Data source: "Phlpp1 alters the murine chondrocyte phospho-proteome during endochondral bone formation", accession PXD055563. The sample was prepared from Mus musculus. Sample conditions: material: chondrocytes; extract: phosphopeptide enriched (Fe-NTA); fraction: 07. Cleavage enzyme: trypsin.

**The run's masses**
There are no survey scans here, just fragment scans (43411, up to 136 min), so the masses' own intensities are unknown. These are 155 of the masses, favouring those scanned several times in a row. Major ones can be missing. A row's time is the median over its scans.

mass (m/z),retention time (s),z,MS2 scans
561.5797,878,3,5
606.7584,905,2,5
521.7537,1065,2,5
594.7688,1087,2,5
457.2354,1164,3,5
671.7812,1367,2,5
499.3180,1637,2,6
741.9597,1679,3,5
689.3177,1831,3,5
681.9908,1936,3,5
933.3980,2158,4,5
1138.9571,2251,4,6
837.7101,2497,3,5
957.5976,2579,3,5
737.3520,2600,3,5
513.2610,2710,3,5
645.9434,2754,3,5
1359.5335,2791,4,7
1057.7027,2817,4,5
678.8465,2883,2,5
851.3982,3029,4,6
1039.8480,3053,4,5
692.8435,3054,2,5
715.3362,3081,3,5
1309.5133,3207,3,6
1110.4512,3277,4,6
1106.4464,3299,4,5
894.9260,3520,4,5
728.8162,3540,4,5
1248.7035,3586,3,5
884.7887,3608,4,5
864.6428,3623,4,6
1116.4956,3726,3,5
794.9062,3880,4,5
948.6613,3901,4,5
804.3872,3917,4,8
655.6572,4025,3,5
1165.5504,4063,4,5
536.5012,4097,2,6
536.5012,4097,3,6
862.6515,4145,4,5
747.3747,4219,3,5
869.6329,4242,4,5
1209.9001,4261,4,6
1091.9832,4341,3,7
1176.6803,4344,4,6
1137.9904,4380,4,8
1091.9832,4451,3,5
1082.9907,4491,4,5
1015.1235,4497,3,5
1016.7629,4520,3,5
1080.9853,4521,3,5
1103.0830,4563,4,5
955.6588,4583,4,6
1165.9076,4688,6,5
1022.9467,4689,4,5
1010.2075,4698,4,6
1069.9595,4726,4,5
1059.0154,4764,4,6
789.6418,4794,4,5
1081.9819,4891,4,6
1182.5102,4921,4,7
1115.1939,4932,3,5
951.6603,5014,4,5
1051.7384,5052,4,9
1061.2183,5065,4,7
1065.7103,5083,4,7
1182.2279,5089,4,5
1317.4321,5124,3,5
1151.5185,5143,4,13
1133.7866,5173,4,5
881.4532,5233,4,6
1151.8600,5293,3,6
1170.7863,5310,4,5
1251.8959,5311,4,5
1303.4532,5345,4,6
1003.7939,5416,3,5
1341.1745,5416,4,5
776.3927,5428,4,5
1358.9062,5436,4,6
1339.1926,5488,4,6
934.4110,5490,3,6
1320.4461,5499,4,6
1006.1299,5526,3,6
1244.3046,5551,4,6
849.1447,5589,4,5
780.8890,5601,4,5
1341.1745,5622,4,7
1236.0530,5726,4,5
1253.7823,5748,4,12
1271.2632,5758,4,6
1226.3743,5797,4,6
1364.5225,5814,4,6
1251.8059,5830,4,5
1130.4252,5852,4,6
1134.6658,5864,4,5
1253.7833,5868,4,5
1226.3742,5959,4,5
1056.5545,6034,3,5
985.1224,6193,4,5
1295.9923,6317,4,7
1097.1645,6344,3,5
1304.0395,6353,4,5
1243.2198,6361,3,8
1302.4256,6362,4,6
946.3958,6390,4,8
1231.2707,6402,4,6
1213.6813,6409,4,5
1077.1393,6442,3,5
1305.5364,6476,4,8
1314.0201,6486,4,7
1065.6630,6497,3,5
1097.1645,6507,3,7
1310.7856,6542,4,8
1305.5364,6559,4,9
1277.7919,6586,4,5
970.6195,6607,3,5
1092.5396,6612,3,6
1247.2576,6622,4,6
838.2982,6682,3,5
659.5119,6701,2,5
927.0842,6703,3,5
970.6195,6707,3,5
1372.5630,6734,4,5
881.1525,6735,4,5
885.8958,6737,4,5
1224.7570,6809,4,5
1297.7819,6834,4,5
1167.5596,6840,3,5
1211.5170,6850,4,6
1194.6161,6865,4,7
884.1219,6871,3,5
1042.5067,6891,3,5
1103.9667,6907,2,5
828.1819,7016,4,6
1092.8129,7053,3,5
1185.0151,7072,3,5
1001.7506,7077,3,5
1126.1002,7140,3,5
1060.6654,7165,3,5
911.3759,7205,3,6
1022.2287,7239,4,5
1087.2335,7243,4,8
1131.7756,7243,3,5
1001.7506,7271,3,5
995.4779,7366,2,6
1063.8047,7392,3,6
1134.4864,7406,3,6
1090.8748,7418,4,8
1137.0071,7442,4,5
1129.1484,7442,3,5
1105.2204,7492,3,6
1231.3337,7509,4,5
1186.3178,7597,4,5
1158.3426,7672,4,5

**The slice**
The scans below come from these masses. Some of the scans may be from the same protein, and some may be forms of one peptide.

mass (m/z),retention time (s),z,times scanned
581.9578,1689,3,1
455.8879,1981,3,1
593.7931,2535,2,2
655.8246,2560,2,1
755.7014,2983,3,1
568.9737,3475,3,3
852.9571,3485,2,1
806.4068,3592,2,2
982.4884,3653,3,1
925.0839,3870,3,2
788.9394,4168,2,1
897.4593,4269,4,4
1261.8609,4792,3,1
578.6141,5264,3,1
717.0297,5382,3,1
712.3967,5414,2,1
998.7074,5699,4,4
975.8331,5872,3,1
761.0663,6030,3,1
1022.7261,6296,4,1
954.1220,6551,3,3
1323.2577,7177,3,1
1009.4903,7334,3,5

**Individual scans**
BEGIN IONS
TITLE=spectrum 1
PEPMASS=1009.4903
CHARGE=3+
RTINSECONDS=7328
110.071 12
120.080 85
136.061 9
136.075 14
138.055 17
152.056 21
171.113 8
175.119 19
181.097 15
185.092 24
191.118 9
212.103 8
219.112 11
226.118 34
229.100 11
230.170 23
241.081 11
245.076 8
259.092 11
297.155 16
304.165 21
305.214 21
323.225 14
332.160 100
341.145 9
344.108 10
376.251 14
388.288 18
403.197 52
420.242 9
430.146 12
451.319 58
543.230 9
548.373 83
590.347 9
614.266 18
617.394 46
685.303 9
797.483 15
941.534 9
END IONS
Peak assignments:
mz,ion
120.080,immonium F
171.113,int AV
185.092,b2
191.118,int AF-CO
219.112,int AF
226.118,int PQ
229.100,int PM
297.155,int PQA
304.165,a3
305.214,tag ion
332.160,b3
341.145,int DPQ
403.197,b4
451.319,y1
548.373,y2
617.394,y3-H3PO4
Candidate: (+42.01)-AAFAVDPQAPTLGSEPMMLGSPTS(+79.97)PK(+304.21)
How sure: weak
Competing matches: (+42.01)-AAFAVDPQAPTLGSEPMMLGS(+79.97)PTSPK(+304.21) - very weak
The fragments leave the site open.

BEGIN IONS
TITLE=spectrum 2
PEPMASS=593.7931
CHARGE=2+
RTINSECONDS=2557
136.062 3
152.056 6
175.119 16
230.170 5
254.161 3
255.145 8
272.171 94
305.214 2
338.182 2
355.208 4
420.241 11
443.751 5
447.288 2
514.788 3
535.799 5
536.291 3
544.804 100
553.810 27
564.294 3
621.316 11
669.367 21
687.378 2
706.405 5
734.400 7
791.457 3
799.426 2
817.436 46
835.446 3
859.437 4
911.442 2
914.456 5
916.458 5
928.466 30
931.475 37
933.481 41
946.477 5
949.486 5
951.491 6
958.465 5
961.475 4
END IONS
Peak assignments:
mz,ion
175.119,y1
254.161,y2-H2O
255.145,y2-NH3
272.171,y2
305.214,tag ion
355.208,y3-H3PO4
420.241,b1
544.804,parent-H3PO4²⁺
564.294,b3
621.316,b4
669.367,y7-H3PO4
706.405,a5
734.400,b5
817.436,b6-H3PO4
Candidate: (+304.21)-DSGGLT(+79.97)PR
How sure: very strong

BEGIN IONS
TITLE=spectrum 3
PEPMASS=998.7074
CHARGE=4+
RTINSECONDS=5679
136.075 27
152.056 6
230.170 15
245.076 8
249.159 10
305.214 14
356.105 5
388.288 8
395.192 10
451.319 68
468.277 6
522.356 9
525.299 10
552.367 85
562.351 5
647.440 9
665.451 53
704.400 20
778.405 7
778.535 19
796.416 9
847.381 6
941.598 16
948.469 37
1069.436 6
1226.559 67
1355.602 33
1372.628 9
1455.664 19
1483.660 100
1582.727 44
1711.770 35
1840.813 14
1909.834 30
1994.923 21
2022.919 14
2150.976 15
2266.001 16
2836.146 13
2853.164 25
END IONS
Peak assignments:
mz,ion
136.075,immonium Y
245.076,int DE
305.214,tag ion
451.319,y1
552.367,y2
647.440,y3-H2O
665.451,y3
704.400,b3
778.535,y4
847.381,b11-H2O²⁺
941.598,y5
948.469,b5
1226.559,b7
1355.602,b8
1455.664,a9
1483.660,b9
1582.727,b10
1711.770,b11
1840.813,b12
1909.834,b13-H3PO4
2022.919,b14-H3PO4
2150.976,b15-H3PO4
2266.001,b16-H3PO4
Candidate: (+304.21)-RQDEDYDEQVEES(+79.97)LQDEDDNDVYILTK(+304.21)
How sure: very strong

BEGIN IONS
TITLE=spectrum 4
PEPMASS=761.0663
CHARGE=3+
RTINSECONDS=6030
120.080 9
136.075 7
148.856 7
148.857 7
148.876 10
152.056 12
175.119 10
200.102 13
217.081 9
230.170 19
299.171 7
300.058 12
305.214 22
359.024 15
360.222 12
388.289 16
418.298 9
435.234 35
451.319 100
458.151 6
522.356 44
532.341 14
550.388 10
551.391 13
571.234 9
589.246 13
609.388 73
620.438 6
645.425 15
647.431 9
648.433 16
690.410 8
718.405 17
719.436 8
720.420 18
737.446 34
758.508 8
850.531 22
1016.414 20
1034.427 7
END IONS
Peak assignments:
mz,ion
200.102,int AQ
217.081,b2
299.171,int VAQ
305.214,tag ion
360.222,y4-H2O²⁺
451.319,y1
458.151,b5-H2O
522.356,y2
571.234,b6-H2O
589.246,b6
609.388,y3
719.436,y4-H2O
720.420,y4-NH3
737.446,y4
850.531,y5
1016.414,b10-H2O
1034.427,b10
Candidate: TDDSGLTEQSVAQVLQSAK(+304.21)
How sure: strong

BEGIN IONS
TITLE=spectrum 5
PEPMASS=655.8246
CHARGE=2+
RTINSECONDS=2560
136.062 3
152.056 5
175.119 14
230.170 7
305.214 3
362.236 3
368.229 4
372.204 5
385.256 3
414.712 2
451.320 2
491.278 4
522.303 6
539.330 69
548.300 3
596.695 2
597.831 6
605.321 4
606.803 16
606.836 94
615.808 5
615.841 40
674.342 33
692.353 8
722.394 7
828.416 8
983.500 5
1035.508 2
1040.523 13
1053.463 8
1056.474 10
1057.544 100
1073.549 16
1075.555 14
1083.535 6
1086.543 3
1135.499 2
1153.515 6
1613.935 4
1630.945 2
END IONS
Peak assignments:
mz,ion
175.119,y1
305.214,tag ion
362.236,b1
368.229,y3-NH3
385.256,y3
491.278,b2
522.303,y5-NH3
539.330,y5
548.300,b3
605.321,b4
606.836,parent-H3PO4²⁺
674.342,b5-H3PO4
722.394,y8-H3PO4
828.416,b7-H3PO4
Candidate: (+304.21)-GEGGS(+79.97)PGPIR
How sure: very strong

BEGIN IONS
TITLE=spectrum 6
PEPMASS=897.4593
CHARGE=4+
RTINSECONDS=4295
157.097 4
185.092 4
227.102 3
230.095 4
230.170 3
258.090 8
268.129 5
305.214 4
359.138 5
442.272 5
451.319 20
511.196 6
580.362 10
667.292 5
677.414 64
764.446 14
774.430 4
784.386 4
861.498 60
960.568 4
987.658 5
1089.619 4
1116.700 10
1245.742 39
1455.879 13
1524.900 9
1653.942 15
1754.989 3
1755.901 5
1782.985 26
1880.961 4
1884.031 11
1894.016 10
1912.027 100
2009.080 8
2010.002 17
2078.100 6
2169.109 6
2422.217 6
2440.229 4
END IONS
Peak assignments:
mz,ion
157.097,int PS-CO
185.092,int PS
227.102,int EP
230.095,int PC(+57.02)-CO
258.090,int PC(+57.02)
305.214,tag ion
359.138,int PC(+57.02)T
442.272,b1
451.319,y1
580.362,y2
677.414,y3
764.446,y4
861.498,y5
960.568,y6
987.658,b3
1116.700,b4
1245.742,b5
1455.879,b7
1524.900,b8-H3PO4
1653.942,b9-H3PO4
1782.985,b10-H3PO4
1880.961,b10
1912.027,b11-H3PO4
2009.080,b12-H3PO4
2010.002,b11
2169.109,b13-H3PO4
Candidate: (+304.21)-HIK(+304.21)EEPLS(+79.97)EEEPC(+57.02)TSTAVPSPEK(+304.21)
How sure: very strong

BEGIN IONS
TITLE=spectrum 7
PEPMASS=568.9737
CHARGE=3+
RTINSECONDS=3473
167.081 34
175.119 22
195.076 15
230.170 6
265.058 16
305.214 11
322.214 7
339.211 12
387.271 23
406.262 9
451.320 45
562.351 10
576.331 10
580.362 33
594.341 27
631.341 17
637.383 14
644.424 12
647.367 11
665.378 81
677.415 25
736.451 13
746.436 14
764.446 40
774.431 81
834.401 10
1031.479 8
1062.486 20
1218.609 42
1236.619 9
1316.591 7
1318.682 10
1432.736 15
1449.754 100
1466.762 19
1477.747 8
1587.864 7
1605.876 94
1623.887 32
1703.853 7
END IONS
Relative to scan 6, the neutral mass is about 1881.91 Da lighter. Shared peaks include that scan's y1, y2 and y3.
Peak assignments:
mz,ion
305.214,tag ion
339.211,y3²⁺
406.262,b1
451.320,y1
562.351,y2-H2O
576.331,b3-H2O
580.362,y2
594.341,b3
637.383,a4
647.367,b4-H2O
665.378,b4
677.415,y3
736.451,a5
746.436,b5-H2O
764.446,b5
Candidate: (+304.21)-TSTAVPS(+79.97)PEK(+304.21)
How sure: very strong

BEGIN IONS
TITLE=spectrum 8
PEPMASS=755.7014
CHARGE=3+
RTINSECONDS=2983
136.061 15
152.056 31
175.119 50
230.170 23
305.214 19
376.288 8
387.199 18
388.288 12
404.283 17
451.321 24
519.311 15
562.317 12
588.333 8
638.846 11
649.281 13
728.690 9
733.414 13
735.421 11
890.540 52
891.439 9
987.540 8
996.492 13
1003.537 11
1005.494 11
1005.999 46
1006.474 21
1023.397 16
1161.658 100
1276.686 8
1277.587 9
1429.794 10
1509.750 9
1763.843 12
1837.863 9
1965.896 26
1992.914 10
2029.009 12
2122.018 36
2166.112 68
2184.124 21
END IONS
Peak assignments:
mz,ion
175.119,y1
305.214,tag ion
376.288,a1
387.199,y3
404.283,b1
519.311,b2
588.333,b3-H3PO4
638.846,y9²⁺
890.540,y5
891.439,b6-H3PO4
1006.474,b7-H3PO4
1161.658,y8
1276.686,y9
1277.587,b10-H3PO4
1763.843,y14-H3PO4
Candidate: (+304.21)-VDS(+79.97)SSEDGVDAK(+304.21)PDR
How sure: weak
Competing matches: (+304.21)-VDSS(+79.97)SEDGVDAK(+304.21)PDR - very weak; (+304.21)-VDSSS(+79.97)EDGVDAK(+304.21)PDR - very weak
The fragments leave the site open.

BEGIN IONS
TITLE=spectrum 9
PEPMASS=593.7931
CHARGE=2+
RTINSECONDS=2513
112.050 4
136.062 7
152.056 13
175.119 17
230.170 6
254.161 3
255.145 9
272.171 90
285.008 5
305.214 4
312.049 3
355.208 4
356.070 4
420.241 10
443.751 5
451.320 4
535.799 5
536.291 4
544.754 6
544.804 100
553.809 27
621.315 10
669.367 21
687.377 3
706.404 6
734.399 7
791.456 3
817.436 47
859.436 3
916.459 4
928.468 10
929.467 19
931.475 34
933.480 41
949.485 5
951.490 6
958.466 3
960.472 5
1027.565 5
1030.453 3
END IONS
Same precursor as scan 2. The peaks in common include that scan's b1, b4, b5, y1 and y2.
Peak assignments:
mz,ion
175.119,y1
254.161,y2-H2O
255.145,y2-NH3
272.171,y2
305.214,tag ion
355.208,y3-H3PO4
420.241,b1
544.804,parent-H3PO4²⁺
621.315,b4
669.367,y7-H3PO4
706.404,a5
734.399,b5
817.436,b6-H3PO4
Candidate: (+304.21)-DSGGLT(+79.97)PR
How sure: very strong

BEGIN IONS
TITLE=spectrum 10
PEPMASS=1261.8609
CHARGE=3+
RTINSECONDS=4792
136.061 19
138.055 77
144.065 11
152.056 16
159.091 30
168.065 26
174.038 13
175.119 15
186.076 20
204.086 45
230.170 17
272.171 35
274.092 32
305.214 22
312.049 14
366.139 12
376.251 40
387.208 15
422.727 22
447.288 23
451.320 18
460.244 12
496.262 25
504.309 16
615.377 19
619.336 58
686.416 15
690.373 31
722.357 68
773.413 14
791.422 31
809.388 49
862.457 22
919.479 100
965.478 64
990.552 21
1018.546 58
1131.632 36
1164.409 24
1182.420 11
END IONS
Peak assignments:
mz,ion
159.091,immonium W
175.119,y1
272.171,y2
305.214,tag ion
376.251,b1
496.262,y4
504.309,b2
619.336,b3
690.373,b4
722.357,y6
773.413,b5-H2O
791.422,b5
809.388,y7
862.457,b6
919.479,b7
965.478,y9
990.552,a8
1018.546,b8
1131.632,b9
Candidate: (+304.21)-AQDATAGVLWNEEDT(+79.97)DEDEDDDGVSPESHPR
How sure: very strong

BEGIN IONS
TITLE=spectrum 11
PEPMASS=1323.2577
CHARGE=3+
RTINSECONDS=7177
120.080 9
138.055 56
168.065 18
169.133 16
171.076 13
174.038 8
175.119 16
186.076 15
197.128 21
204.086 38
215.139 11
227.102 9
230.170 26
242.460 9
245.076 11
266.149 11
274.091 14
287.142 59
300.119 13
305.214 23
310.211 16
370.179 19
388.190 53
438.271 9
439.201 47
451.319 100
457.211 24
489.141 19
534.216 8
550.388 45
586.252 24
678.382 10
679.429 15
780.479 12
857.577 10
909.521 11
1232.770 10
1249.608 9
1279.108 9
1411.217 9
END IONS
Peak assignments: nothing assigned
Candidate: no reliable match

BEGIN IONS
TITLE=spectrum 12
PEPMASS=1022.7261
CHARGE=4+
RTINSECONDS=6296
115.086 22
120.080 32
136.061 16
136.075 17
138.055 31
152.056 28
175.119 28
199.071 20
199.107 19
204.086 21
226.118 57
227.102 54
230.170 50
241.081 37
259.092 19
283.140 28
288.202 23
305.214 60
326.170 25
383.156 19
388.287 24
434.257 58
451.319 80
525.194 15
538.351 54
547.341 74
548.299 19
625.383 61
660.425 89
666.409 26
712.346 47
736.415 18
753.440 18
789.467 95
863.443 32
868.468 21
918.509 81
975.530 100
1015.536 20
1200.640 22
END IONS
Peak assignments:
mz,ion
120.080,immonium F
199.107,int EP-CO
226.118,int PQ
227.102,int EP
241.081,int EE-H2O
259.092,int EE
283.140,int GPQ
305.214,tag ion
326.170,int PEV
434.257,b1
451.319,y1
538.351,y2
547.341,b2
625.383,y3
660.425,b3
736.415,y4-NH3
753.440,y4
789.467,b4
868.468,y5
918.509,b5
975.530,b6
1015.536,y6
1200.640,b8
Candidate: (+304.21)-ELLEEGPQVQPS(+79.97)S(+79.97)EPEVSSTQEDLFDQSSK(+304.21)
How sure: very weak
Competing matches: (+304.21)-ELLEEGPQVQPS(+79.97)SEPEVS(+79.97)STQEDLFDQSSK(+304.21) - very weak; (+304.21)-ELLEEGPQVQPSS(+79.97)EPEVS(+79.97)STQEDLFDQSSK(+304.21) - very weak; (+304.21)-ELLEEGPQVQPS(+79.97)SEPEVSS(+79.97)TQEDLFDQSSK(+304.21) - very weak
The fragments leave the site open.

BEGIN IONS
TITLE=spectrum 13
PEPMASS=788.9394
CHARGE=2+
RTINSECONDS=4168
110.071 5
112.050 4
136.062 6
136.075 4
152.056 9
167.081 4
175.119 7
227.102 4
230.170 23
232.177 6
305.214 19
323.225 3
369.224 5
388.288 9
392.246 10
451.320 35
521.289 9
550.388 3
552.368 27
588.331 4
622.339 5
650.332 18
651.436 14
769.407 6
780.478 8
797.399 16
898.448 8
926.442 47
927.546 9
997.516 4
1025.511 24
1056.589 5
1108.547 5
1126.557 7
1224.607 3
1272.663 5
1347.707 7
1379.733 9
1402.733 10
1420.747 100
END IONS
Peak assignments:
mz,ion
305.214,tag ion
392.246,b1
451.320,y1
521.289,b2
552.368,y2
622.339,a3
650.332,b3
651.436,y3
769.407,a4
780.478,y4
797.399,b4
898.448,a5
926.442,b5
927.546,y5
997.516,a6
1025.511,b6
1056.589,y6
1108.547,b7-H2O
1126.557,b7
Candidate: (+304.21)-SEEFEVTK(+304.21)
How sure: very strong

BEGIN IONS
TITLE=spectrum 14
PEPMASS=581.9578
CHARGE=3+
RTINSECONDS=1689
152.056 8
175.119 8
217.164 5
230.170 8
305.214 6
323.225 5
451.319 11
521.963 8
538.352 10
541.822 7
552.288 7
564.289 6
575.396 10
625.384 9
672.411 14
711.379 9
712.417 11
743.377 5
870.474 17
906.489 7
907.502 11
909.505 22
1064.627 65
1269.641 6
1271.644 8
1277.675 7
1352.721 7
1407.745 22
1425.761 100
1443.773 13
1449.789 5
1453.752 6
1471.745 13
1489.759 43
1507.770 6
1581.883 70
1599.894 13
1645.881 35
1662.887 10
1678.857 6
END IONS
Peak assignments:
mz,ion
305.214,tag ion
451.319,y1
538.352,y2
575.396,a3
625.384,y3
672.411,b4-H3PO4
712.417,y4
Candidate: (+304.21)-RAAS(+79.97)M(+15.99)DSSSK(+304.21)
How sure: strong

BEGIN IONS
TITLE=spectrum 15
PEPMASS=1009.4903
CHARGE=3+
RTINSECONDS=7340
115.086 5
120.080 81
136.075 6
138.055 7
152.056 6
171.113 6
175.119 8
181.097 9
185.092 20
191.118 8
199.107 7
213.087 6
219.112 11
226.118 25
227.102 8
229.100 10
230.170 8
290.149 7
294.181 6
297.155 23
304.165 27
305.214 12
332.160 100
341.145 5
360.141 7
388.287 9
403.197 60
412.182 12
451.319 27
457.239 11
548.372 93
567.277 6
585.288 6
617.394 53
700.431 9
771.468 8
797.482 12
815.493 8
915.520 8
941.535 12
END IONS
Peak assignments:
mz,ion
120.080,immonium F
171.113,int AV
181.097,int PT-H2O
185.092,b2
191.118,int AF-CO
199.107,int PT
213.087,int DP
219.112,int AF
226.118,int PQ
227.102,int EP
229.100,int PM
290.149,int AFA
297.155,int PQA
304.165,a3
305.214,tag ion
332.160,b3
341.145,int DPQ
360.141,int PMM
403.197,b4
412.182,int DPQA
451.319,y1
457.239,y5²⁺
548.372,y2
585.288,int PTLGSE
617.394,y3-H3PO4
815.493,y5-H3PO4
Candidate: (+42.01)-AAFAVDPQAPTLGSEPMMLGSPTS(+79.97)PK(+304.21)
How sure: strong

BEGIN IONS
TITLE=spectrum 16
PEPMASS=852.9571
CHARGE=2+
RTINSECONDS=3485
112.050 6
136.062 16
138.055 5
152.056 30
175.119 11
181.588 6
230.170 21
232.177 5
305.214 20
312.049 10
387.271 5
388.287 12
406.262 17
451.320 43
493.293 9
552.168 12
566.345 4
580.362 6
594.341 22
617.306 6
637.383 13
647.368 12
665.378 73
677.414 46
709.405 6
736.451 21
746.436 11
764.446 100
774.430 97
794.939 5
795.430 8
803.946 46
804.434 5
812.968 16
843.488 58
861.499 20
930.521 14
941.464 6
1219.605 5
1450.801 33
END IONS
The same neutral mass as scan 7, at another charge and at about the same time. The peaks in common include scan 7's b1, b3, b4, b5, y1, y2 and y3.
Peak assignments:
mz,ion
305.214,tag ion
406.262,b1
451.320,y1
493.293,b2
566.345,a3
580.362,y2
594.341,b3
637.383,a4
647.368,b4-H2O
665.378,b4
677.414,y3
736.451,a5
746.436,b5-H2O
764.446,b5
843.488,b6-H2O
861.499,b6
930.521,b7-H3PO4
941.464,y5
Candidate: (+304.21)-TSTAVPS(+79.97)PEK(+304.21)
How sure: very strong

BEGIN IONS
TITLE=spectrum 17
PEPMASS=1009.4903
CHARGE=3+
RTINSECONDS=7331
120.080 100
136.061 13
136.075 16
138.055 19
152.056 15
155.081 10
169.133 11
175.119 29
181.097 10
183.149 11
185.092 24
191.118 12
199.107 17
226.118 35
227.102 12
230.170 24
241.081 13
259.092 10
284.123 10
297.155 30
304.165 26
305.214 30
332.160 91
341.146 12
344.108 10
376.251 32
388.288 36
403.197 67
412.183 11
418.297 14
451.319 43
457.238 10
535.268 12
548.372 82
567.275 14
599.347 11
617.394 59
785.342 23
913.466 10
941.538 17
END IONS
The same precursor as scan 15 and at about the same time. Recurring here: that scan's b2, b3, b4, y1, y2 and y5²⁺.
Peak assignments:
mz,ion
120.080,immonium F
181.097,int PT-H2O
185.092,b2
199.107,int PT
226.118,int PQ
227.102,int EP
297.155,int PQA
304.165,a3
305.214,tag ion
332.160,b3
341.146,int DPQ
403.197,b4
412.183,int DPQA
451.319,y1
457.238,y5²⁺
548.372,y2
617.394,y3-H3PO4
913.466,y5
Candidate: (+42.01)-AAFAVDPQAPTLGSEPMMLGSPTS(+79.97)PK(+304.21)
How sure: strong

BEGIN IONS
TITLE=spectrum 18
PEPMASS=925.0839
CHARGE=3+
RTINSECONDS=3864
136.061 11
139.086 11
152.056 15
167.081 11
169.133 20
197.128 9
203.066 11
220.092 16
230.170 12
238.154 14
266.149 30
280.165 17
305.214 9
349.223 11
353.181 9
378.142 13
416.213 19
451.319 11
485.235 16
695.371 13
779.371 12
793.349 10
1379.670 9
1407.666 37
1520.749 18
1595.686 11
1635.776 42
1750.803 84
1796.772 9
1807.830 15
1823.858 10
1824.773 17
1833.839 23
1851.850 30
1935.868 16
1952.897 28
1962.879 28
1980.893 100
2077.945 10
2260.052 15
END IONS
Peak assignments:
mz,ion
169.133,int PV-CO
197.128,int PV
203.066,y2-NH3
220.092,y2
305.214,tag ion
378.142,int PLS(+79.97)
416.213,y4
485.235,y5-H3PO4
695.371,y7-H3PO4
779.371,b4
793.349,y7
1379.670,a9
1407.666,b9
1520.749,b10
1595.686,y14
1635.776,b11
1750.803,b12
1823.858,a13
1833.839,b13-H2O
1851.850,b13
1952.897,a14
1962.879,b14-H2O
1980.893,b14
2077.945,b15
2260.052,b17-H3PO4
Candidate: (+304.21)-TEEDRENTQIDDTEPLS(+79.97)PVSN
How sure: very strong

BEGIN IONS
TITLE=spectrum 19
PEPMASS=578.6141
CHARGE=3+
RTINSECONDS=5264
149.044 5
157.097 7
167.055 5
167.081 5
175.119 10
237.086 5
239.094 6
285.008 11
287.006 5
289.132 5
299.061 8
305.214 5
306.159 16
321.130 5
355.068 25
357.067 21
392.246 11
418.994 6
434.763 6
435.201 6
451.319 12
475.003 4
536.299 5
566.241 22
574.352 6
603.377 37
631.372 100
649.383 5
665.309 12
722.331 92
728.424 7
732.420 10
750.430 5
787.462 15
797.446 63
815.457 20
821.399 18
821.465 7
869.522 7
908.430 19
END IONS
Peak assignments:
mz,ion
157.097,int VG
175.119,y1
289.132,y2-NH3
305.214,tag ion
306.159,y2
392.246,b1
435.201,y3
566.241,y4
574.352,b3-H3PO4
631.372,b4-H3PO4
665.309,y5
722.331,y6
728.424,b5-H3PO4
815.457,b6-H3PO4
821.399,y7
908.430,y8
Candidate: (+304.21)-SIS(+79.97)GPSVGVMEMR
How sure: strong

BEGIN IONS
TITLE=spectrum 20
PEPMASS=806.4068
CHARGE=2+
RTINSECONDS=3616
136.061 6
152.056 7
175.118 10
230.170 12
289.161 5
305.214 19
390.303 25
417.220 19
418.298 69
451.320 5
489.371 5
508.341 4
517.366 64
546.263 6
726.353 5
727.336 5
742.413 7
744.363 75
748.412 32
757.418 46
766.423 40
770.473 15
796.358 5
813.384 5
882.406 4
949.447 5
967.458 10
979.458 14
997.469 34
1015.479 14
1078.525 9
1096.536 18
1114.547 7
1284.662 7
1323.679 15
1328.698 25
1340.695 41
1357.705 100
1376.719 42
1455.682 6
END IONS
Peak assignments:
mz,ion
175.118,y1
289.161,y3
305.214,tag ion
390.303,a1
417.220,y4
418.298,b1
489.371,a2
517.366,b2
546.263,y5
726.353,y7-H2O
727.336,y7-NH3
744.363,y7
757.418,parent-H3PO4²⁺
770.473,b5-H3PO4
813.384,y8-H3PO4
997.469,y10-H3PO4
1096.536,y11-H3PO4
Candidate: (+304.21)-IVPSS(+79.97)PTEQGGR
How sure: strong

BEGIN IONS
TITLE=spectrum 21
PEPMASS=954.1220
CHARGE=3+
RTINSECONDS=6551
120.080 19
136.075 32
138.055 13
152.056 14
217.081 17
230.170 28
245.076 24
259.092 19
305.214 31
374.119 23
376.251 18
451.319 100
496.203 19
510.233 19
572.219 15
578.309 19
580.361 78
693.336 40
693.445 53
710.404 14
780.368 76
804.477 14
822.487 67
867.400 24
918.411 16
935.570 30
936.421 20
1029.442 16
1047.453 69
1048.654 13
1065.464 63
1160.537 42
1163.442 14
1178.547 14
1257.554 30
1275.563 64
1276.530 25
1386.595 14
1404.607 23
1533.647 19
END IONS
Peak assignments:
mz,ion
136.075,immonium Y
217.081,int DE-CO
245.076,int DE
259.092,int EE
305.214,tag ion
374.119,int DEE
376.251,b1
451.319,y1
578.309,b3
580.361,y2
693.336,b4
693.445,y3
780.368,b5
804.477,y4-H2O
822.487,y4
867.400,b6
935.570,y5
936.421,b7-H3PO4
1048.654,y6
1065.464,b8-H3PO4
1163.442,b8
1178.547,b9-H3PO4
1276.530,b9
Candidate: (+304.21)-ASDDSSS(+79.97)ELDEEYLIELEK(+304.21)
How sure: strong
Competing matches: (+304.21)-ASDDSS(+79.97)SELDEEYLIELEK(+304.21) - very weak
The fragments leave the site open.

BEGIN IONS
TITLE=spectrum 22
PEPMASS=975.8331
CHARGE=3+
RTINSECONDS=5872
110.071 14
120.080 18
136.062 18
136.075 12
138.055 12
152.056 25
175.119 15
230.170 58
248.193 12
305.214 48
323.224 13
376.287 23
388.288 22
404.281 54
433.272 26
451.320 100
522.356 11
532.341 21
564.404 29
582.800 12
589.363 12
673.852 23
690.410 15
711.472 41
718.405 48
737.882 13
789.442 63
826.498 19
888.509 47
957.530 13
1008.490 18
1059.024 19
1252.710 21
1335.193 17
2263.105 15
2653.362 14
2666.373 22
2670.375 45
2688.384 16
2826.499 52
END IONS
Peak assignments:
mz,ion
120.080,immonium F
305.214,tag ion
433.272,b1
451.320,y1
564.404,y2
582.800,b8²⁺
673.852,b10-H3PO4²⁺
711.472,y3
737.882,b11-H3PO4²⁺
826.498,y4
1008.490,b7
1059.024,b17-H3PO4²⁺
1252.710,y8
Candidate: (+304.21)-QQSTGSDRLS(+79.97)QTPESLDFLK(+304.21)
How sure: very strong

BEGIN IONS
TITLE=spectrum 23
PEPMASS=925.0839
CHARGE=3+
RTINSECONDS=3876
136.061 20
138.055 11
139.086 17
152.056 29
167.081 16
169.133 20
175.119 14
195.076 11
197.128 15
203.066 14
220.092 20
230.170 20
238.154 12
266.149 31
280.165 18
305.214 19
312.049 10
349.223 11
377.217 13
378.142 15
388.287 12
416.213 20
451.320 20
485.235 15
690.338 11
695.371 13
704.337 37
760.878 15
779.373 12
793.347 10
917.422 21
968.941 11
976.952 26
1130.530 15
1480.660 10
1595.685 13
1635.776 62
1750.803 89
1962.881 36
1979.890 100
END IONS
The same precursor as scan 18 and at about the same time. Recurring here: scan 18's b4, b11, b12, y2, y4, y7 and y14.
Peak assignments:
mz,ion
169.133,int PV-CO
197.128,int PV
203.066,y2-NH3
220.092,y2
305.214,tag ion
378.142,int PLS(+79.97)
416.213,y4
485.235,y5-H3PO4
695.371,y7-H3PO4
704.337,b9²⁺
760.878,b10²⁺
779.373,b4
793.347,y7
917.422,b13-H2O²⁺
1130.530,b17-H3PO4²⁺
1595.685,y14
1635.776,b11
1750.803,b12
1962.881,b14-H2O
Candidate: (+304.21)-TEEDRENTQIDDTEPLS(+79.97)PVSN
How sure: very strong

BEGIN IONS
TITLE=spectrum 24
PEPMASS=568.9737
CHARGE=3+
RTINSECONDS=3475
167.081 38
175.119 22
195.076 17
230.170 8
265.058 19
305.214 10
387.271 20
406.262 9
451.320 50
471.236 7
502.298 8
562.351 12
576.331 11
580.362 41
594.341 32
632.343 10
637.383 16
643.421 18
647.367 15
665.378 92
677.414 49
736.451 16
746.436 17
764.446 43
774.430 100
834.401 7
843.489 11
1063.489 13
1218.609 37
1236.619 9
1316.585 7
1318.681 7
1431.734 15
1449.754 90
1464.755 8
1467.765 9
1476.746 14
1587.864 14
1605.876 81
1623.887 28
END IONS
The same precursor as scan 7 and at about the same time. Recurring here: scan 7's b1, b3, b4, b5, y1, y2 and y3.
Peak assignments:
mz,ion
305.214,tag ion
406.262,b1
451.320,y1
471.236,y5²⁺
562.351,y2-H2O
576.331,b3-H2O
580.362,y2
594.341,b3
637.383,a4
647.367,b4-H2O
665.378,b4
677.414,y3
736.451,a5
746.436,b5-H2O
764.446,b5
843.489,b6-H2O
Candidate: (+304.21)-TSTAVPS(+79.97)PEK(+304.21)
How sure: very strong

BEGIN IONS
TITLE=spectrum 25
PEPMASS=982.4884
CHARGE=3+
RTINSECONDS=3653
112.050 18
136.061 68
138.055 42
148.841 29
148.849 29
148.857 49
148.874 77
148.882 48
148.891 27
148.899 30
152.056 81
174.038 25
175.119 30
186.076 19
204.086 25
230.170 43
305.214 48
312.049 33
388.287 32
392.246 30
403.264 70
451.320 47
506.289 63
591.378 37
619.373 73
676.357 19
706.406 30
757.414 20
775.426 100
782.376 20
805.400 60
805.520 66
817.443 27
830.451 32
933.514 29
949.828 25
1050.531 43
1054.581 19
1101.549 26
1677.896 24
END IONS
Peak assignments:
mz,ion
305.214,tag ion
392.246,b1
403.264,y4²⁺
451.320,y1
506.289,b2
591.378,a3
619.373,b3
706.406,b4
775.426,b5-H3PO4
805.520,y4
949.828,parent-H3PO4³⁺
1677.896,y14-H3PO4
Candidate: (+304.21)-SNISS(+79.97)PVTPTAASSSSTT(+79.97)PTRK(+304.21)
How sure: very weak
Competing matches: (+304.21)-SNISS(+79.97)PVT(+79.97)PTAASSSSTTPTRK(+304.21) - very weak; (+304.21)-SNISS(+79.97)PVTPTAAS(+79.97)SSSTTPTRK(+304.21) - very weak; (+304.21)-SNISS(+79.97)PVTPTAASS(+79.97)SSTTPTRK(+304.21) - very weak
The fragments leave the site open.

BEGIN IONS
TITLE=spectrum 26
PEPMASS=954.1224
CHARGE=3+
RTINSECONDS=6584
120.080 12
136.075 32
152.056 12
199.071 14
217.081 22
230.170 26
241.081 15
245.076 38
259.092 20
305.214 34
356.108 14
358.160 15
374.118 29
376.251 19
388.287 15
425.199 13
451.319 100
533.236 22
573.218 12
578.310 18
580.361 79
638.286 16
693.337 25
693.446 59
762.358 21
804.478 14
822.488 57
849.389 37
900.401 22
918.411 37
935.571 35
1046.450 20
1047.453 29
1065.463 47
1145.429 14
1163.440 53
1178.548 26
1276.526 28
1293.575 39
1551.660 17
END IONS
Same precursor as scan 21. A modification may sit on another residue here, which would move the fragments between the two sites. Shared peaks include that scan's b4, b8, b9, y1, y2, y3, y4 and y5.
Peak assignments:
mz,ion
136.075,immonium Y
199.071,int SE-H2O
217.081,int SE
241.081,int EE-H2O
245.076,int DE
259.092,int EE
305.214,tag ion
356.108,int DEE-H2O
358.160,int ELD
374.118,int DEE
376.251,b1
451.319,y1
578.310,b3
580.361,y2
693.337,b4
693.446,y3
762.358,b5-H3PO4
804.478,y4-H2O
822.488,y4
849.389,b6-H3PO4
935.571,y5
1065.463,b8-H3PO4
1145.429,b8-H2O
1163.440,b8
1178.548,b9-H3PO4
1276.526,b9
1293.575,b10-H3PO4
1551.660,b12-H3PO4
Candidate: (+304.21)-ASDDS(+79.97)SSELDEEYLIELEK(+304.21)
How sure: moderate
Competing matches: (+304.21)-ASDDSS(+79.97)SELDEEYLIELEK(+304.21) - very weak
The fragments leave the site open.

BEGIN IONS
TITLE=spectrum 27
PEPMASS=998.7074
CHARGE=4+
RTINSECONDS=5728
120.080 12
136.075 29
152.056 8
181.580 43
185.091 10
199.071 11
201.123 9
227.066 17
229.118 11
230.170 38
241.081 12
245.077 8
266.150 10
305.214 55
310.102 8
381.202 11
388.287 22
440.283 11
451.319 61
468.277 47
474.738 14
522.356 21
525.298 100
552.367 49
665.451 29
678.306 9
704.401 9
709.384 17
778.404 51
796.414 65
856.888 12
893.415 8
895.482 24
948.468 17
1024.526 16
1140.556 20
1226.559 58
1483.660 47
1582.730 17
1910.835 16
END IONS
The same precursor as scan 3. Recurring here: that scan's b3, b5, b7, b9, b10, y1, y2 and y3.
Peak assignments:
mz,ion
136.075,immonium Y
305.214,tag ion
451.319,y1
474.738,b5²⁺
552.367,y2
665.451,y3
678.306,b8²⁺
704.401,b3
948.468,b5
1226.559,b7
1483.660,b9
1582.730,b10
Candidate: (+304.21)-RQDEDYDEQVEES(+79.97)LQDEDDNDVYILTK(+304.21)
How sure: weak
Competing matches: (+304.21)-RQDEDYDEQVEESLQDEDDNDVY(+79.97)ILTK(+304.21) - very weak
The fragments leave the site open.

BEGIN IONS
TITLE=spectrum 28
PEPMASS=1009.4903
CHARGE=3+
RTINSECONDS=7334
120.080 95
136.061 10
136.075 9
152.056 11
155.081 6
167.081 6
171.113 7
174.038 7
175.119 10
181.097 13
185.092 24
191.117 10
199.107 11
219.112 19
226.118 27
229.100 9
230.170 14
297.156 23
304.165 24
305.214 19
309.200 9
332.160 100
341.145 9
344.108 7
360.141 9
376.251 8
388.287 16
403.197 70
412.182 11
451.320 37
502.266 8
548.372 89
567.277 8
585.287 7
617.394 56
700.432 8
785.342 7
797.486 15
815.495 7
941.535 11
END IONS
The same precursor as scan 15 and at about the same time. Shared peaks include scan 15's b2, b3, b4, y1 and y2.
Peak assignments:
mz,ion
120.080,immonium F
167.081,b2-H2O
171.113,int AV
181.097,int PT-H2O
185.092,b2
191.117,int AF-CO
199.107,int PT
219.112,int AF
226.118,int PQ
229.100,int PM
297.156,int PQA
304.165,a3
305.214,tag ion
309.200,y3-H3PO4²⁺
332.160,b3
341.145,int DPQ
360.141,int PMM
403.197,b4
412.182,int DPQA
451.320,y1
502.266,b5
548.372,y2
585.287,int PTLGSE
617.394,y3-H3PO4
815.495,y5-H3PO4
Candidate: (+42.01)-AAFAVDPQAPTLGSEPMMLGSPTS(+79.97)PK(+304.21)
How sure: strong

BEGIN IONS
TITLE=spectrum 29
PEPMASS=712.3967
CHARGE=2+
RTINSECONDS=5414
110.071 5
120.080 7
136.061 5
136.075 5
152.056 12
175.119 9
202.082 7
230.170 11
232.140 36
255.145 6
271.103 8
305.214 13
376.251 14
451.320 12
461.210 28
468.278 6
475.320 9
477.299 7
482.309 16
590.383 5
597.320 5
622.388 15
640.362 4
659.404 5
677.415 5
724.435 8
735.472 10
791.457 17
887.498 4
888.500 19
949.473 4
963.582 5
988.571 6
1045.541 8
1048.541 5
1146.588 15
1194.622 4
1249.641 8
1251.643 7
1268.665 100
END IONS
Peak assignments:
mz,ion
120.080,immonium F
175.119,y1
232.140,y2
305.214,tag ion
376.251,b1
461.210,y4
475.320,b2
622.388,b3
735.472,b4
949.473,y8
963.582,b6
1048.541,y9
Candidate: (+304.21)-AVFILDNDGR
How sure: very strong
Looks chimeric with: (+304.21)-ATISNPVTGALETVHYR [z=3] - b2 477.299, b3 590.383, b4 677.415, b5 791.457, y9 1045.541, y10 1146.588

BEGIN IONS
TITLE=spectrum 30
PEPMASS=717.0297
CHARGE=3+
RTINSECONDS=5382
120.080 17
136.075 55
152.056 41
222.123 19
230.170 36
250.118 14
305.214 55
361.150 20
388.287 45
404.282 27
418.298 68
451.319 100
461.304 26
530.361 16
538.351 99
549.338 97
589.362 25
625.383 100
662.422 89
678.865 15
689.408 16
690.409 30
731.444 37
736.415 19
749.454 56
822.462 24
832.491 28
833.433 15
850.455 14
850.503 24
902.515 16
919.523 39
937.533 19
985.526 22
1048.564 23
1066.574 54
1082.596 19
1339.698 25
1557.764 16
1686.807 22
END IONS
Peak assignments:
mz,ion
136.075,immonium Y
305.214,tag ion
418.298,b1
451.319,y1
538.351,y2
549.338,b2
625.383,y3
662.422,b3
731.444,b4-H2O
736.415,y4-NH3
749.454,b4
822.462,y5-H3PO4
832.491,b5-H2O
850.503,b5
919.523,b6-H2O
937.533,b6
985.526,y6-H3PO4
1048.564,b7-H2O
1066.574,b7
Candidate: (+304.21)-LMLSTSEYS(+79.97)QSSK(+304.21)
How sure: very strong

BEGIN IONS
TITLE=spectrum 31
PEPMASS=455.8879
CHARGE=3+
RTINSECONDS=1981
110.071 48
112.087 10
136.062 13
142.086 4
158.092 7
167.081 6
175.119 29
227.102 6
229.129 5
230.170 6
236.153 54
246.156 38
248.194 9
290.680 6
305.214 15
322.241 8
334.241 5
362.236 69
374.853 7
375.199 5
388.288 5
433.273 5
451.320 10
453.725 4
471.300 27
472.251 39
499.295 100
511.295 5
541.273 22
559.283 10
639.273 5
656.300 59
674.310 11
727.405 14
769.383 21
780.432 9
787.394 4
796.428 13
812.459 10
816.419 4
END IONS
Peak assignments:
mz,ion
110.071,immonium H
112.087,immonium R-NH3
158.092,y1-NH3
175.119,y1
227.102,int PE
229.129,y2-NH3
246.156,y2
305.214,tag ion
334.241,a1
362.236,b1
375.199,y3
453.725,y8-H3PO4²⁺
471.300,a2
472.251,y4
499.295,b2
541.273,y5-H3PO4
656.300,y6-H3PO4
727.405,b4
769.383,y7-H3PO4
796.428,b5-H3PO4
Candidate: (+304.21)-GHLDS(+79.97)PEAR
How sure: very strong

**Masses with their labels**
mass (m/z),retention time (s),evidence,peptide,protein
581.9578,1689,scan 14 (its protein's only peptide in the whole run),(+304.21)-RAAS(+79.97)M(+15.99)DSSSK(+304.21),Foxo4 (rests on one peptide)
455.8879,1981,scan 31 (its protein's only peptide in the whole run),(+304.21)-GHLDS(+79.97)PEAR,Rbm42 (rests on one peptide)
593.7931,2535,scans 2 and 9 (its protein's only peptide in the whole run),(+304.21)-DSGGLT(+79.97)PR,Kdm4a (rests on one peptide)
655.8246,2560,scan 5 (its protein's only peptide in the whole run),(+304.21)-GEGGS(+79.97)PGPIR,Lca5 (rests on one peptide)
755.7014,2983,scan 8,(+304.21)-VDS(+79.97)SSEDGVDAK(+304.21)PDR (site uncertain),Casp7
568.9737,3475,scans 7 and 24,(+304.21)-TSTAVPS(+79.97)PEK(+304.21),Nop58
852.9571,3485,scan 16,(+304.21)-TSTAVPS(+79.97)PEK(+304.21),Nop58
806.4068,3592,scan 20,(+304.21)-IVPSS(+79.97)PTEQGGR,Tp53bp1
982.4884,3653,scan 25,(+304.21)-SNISS(+79.97)PVTPTAASSSSTT(+79.97)PTRK(+304.21) (only a guess),"Tp53bp1, if the peptide is right"
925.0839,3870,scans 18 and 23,(+304.21)-TEEDRENTQIDDTEPLS(+79.97)PVSN,Tp53bp1
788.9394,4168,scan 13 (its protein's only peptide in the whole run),(+304.21)-SEEFEVTK(+304.21),Mydgf (rests on one peptide)
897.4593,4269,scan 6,(+304.21)-HIK(+304.21)EEPLS(+79.97)EEEPC(+57.02)TSTAVPSPEK(+304.21),Nop58
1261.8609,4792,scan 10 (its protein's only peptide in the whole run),(+304.21)-AQDATAGVLWNEEDT(+79.97)DEDEDDDGVSPESHPR,Nop2 (rests on one peptide)
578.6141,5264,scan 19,(+304.21)-SIS(+79.97)GPSVGVMEMR,Nup35
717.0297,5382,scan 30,(+304.21)-LMLSTSEYS(+79.97)QSSK(+304.21),Tp53bp1
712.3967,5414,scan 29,(+304.21)-AVFILDNDGR,Copz2
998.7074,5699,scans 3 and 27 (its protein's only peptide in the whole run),(+304.21)-RQDEDYDEQVEES(+79.97)LQDEDDNDVYILTK(+304.21),Ipo5 (rests on one peptide)
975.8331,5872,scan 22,(+304.21)-QQSTGSDRLS(+79.97)QTPESLDFLK(+304.21),Myo1e
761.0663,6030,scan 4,TDDSGLTEQSVAQVLQSAK(+304.21),Copz2
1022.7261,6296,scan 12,(+304.21)-ELLEEGPQVQPS(+79.97)S(+79.97)EPEVSSTQEDLFDQSSK(+304.21) (only a guess),"Tp53bp1, if the peptide is right"
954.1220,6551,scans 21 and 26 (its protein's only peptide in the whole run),(+304.21)-ASDDSSS(+79.97)ELDEEYLIELEK(+304.21) (site uncertain),Ttc1 (rests on one peptide)
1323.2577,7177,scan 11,unassigned,-
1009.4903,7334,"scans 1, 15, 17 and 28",(+42.01)-AAFAVDPQAPTLGSEPMMLGSPTS(+79.97)PK(+304.21),Nup35

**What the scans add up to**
- Scans 4 and 29: 2 peptides of Coatomer subunit zeta-2 (Copz2, Q9JHH9). These scans cover residues 43-52 and 178-196 of its 205 residues.
- Scans 6, 7, 16 and 24: 2 peptides of Nucleolar protein 58 (Nop58, Q6DFW4). These scans cover residues 502-524 of its 536 residues.
- Scans 15, 17, 19 and 28: 2 peptides of Nucleoporin NUP35 (Nup35, Q8R4R6). These scans cover residues 2-27 and 53-65 of its 325 residues. Scan 1 may belong here too.
- Scans 18, 20, 23 and 30: 3 peptides of TP53-binding protein 1 (Tp53bp1, P70399). These scans cover residues 378-389, 515-527 and 536-556 of its 1969 residues. Scans 12 and 25 may belong here too.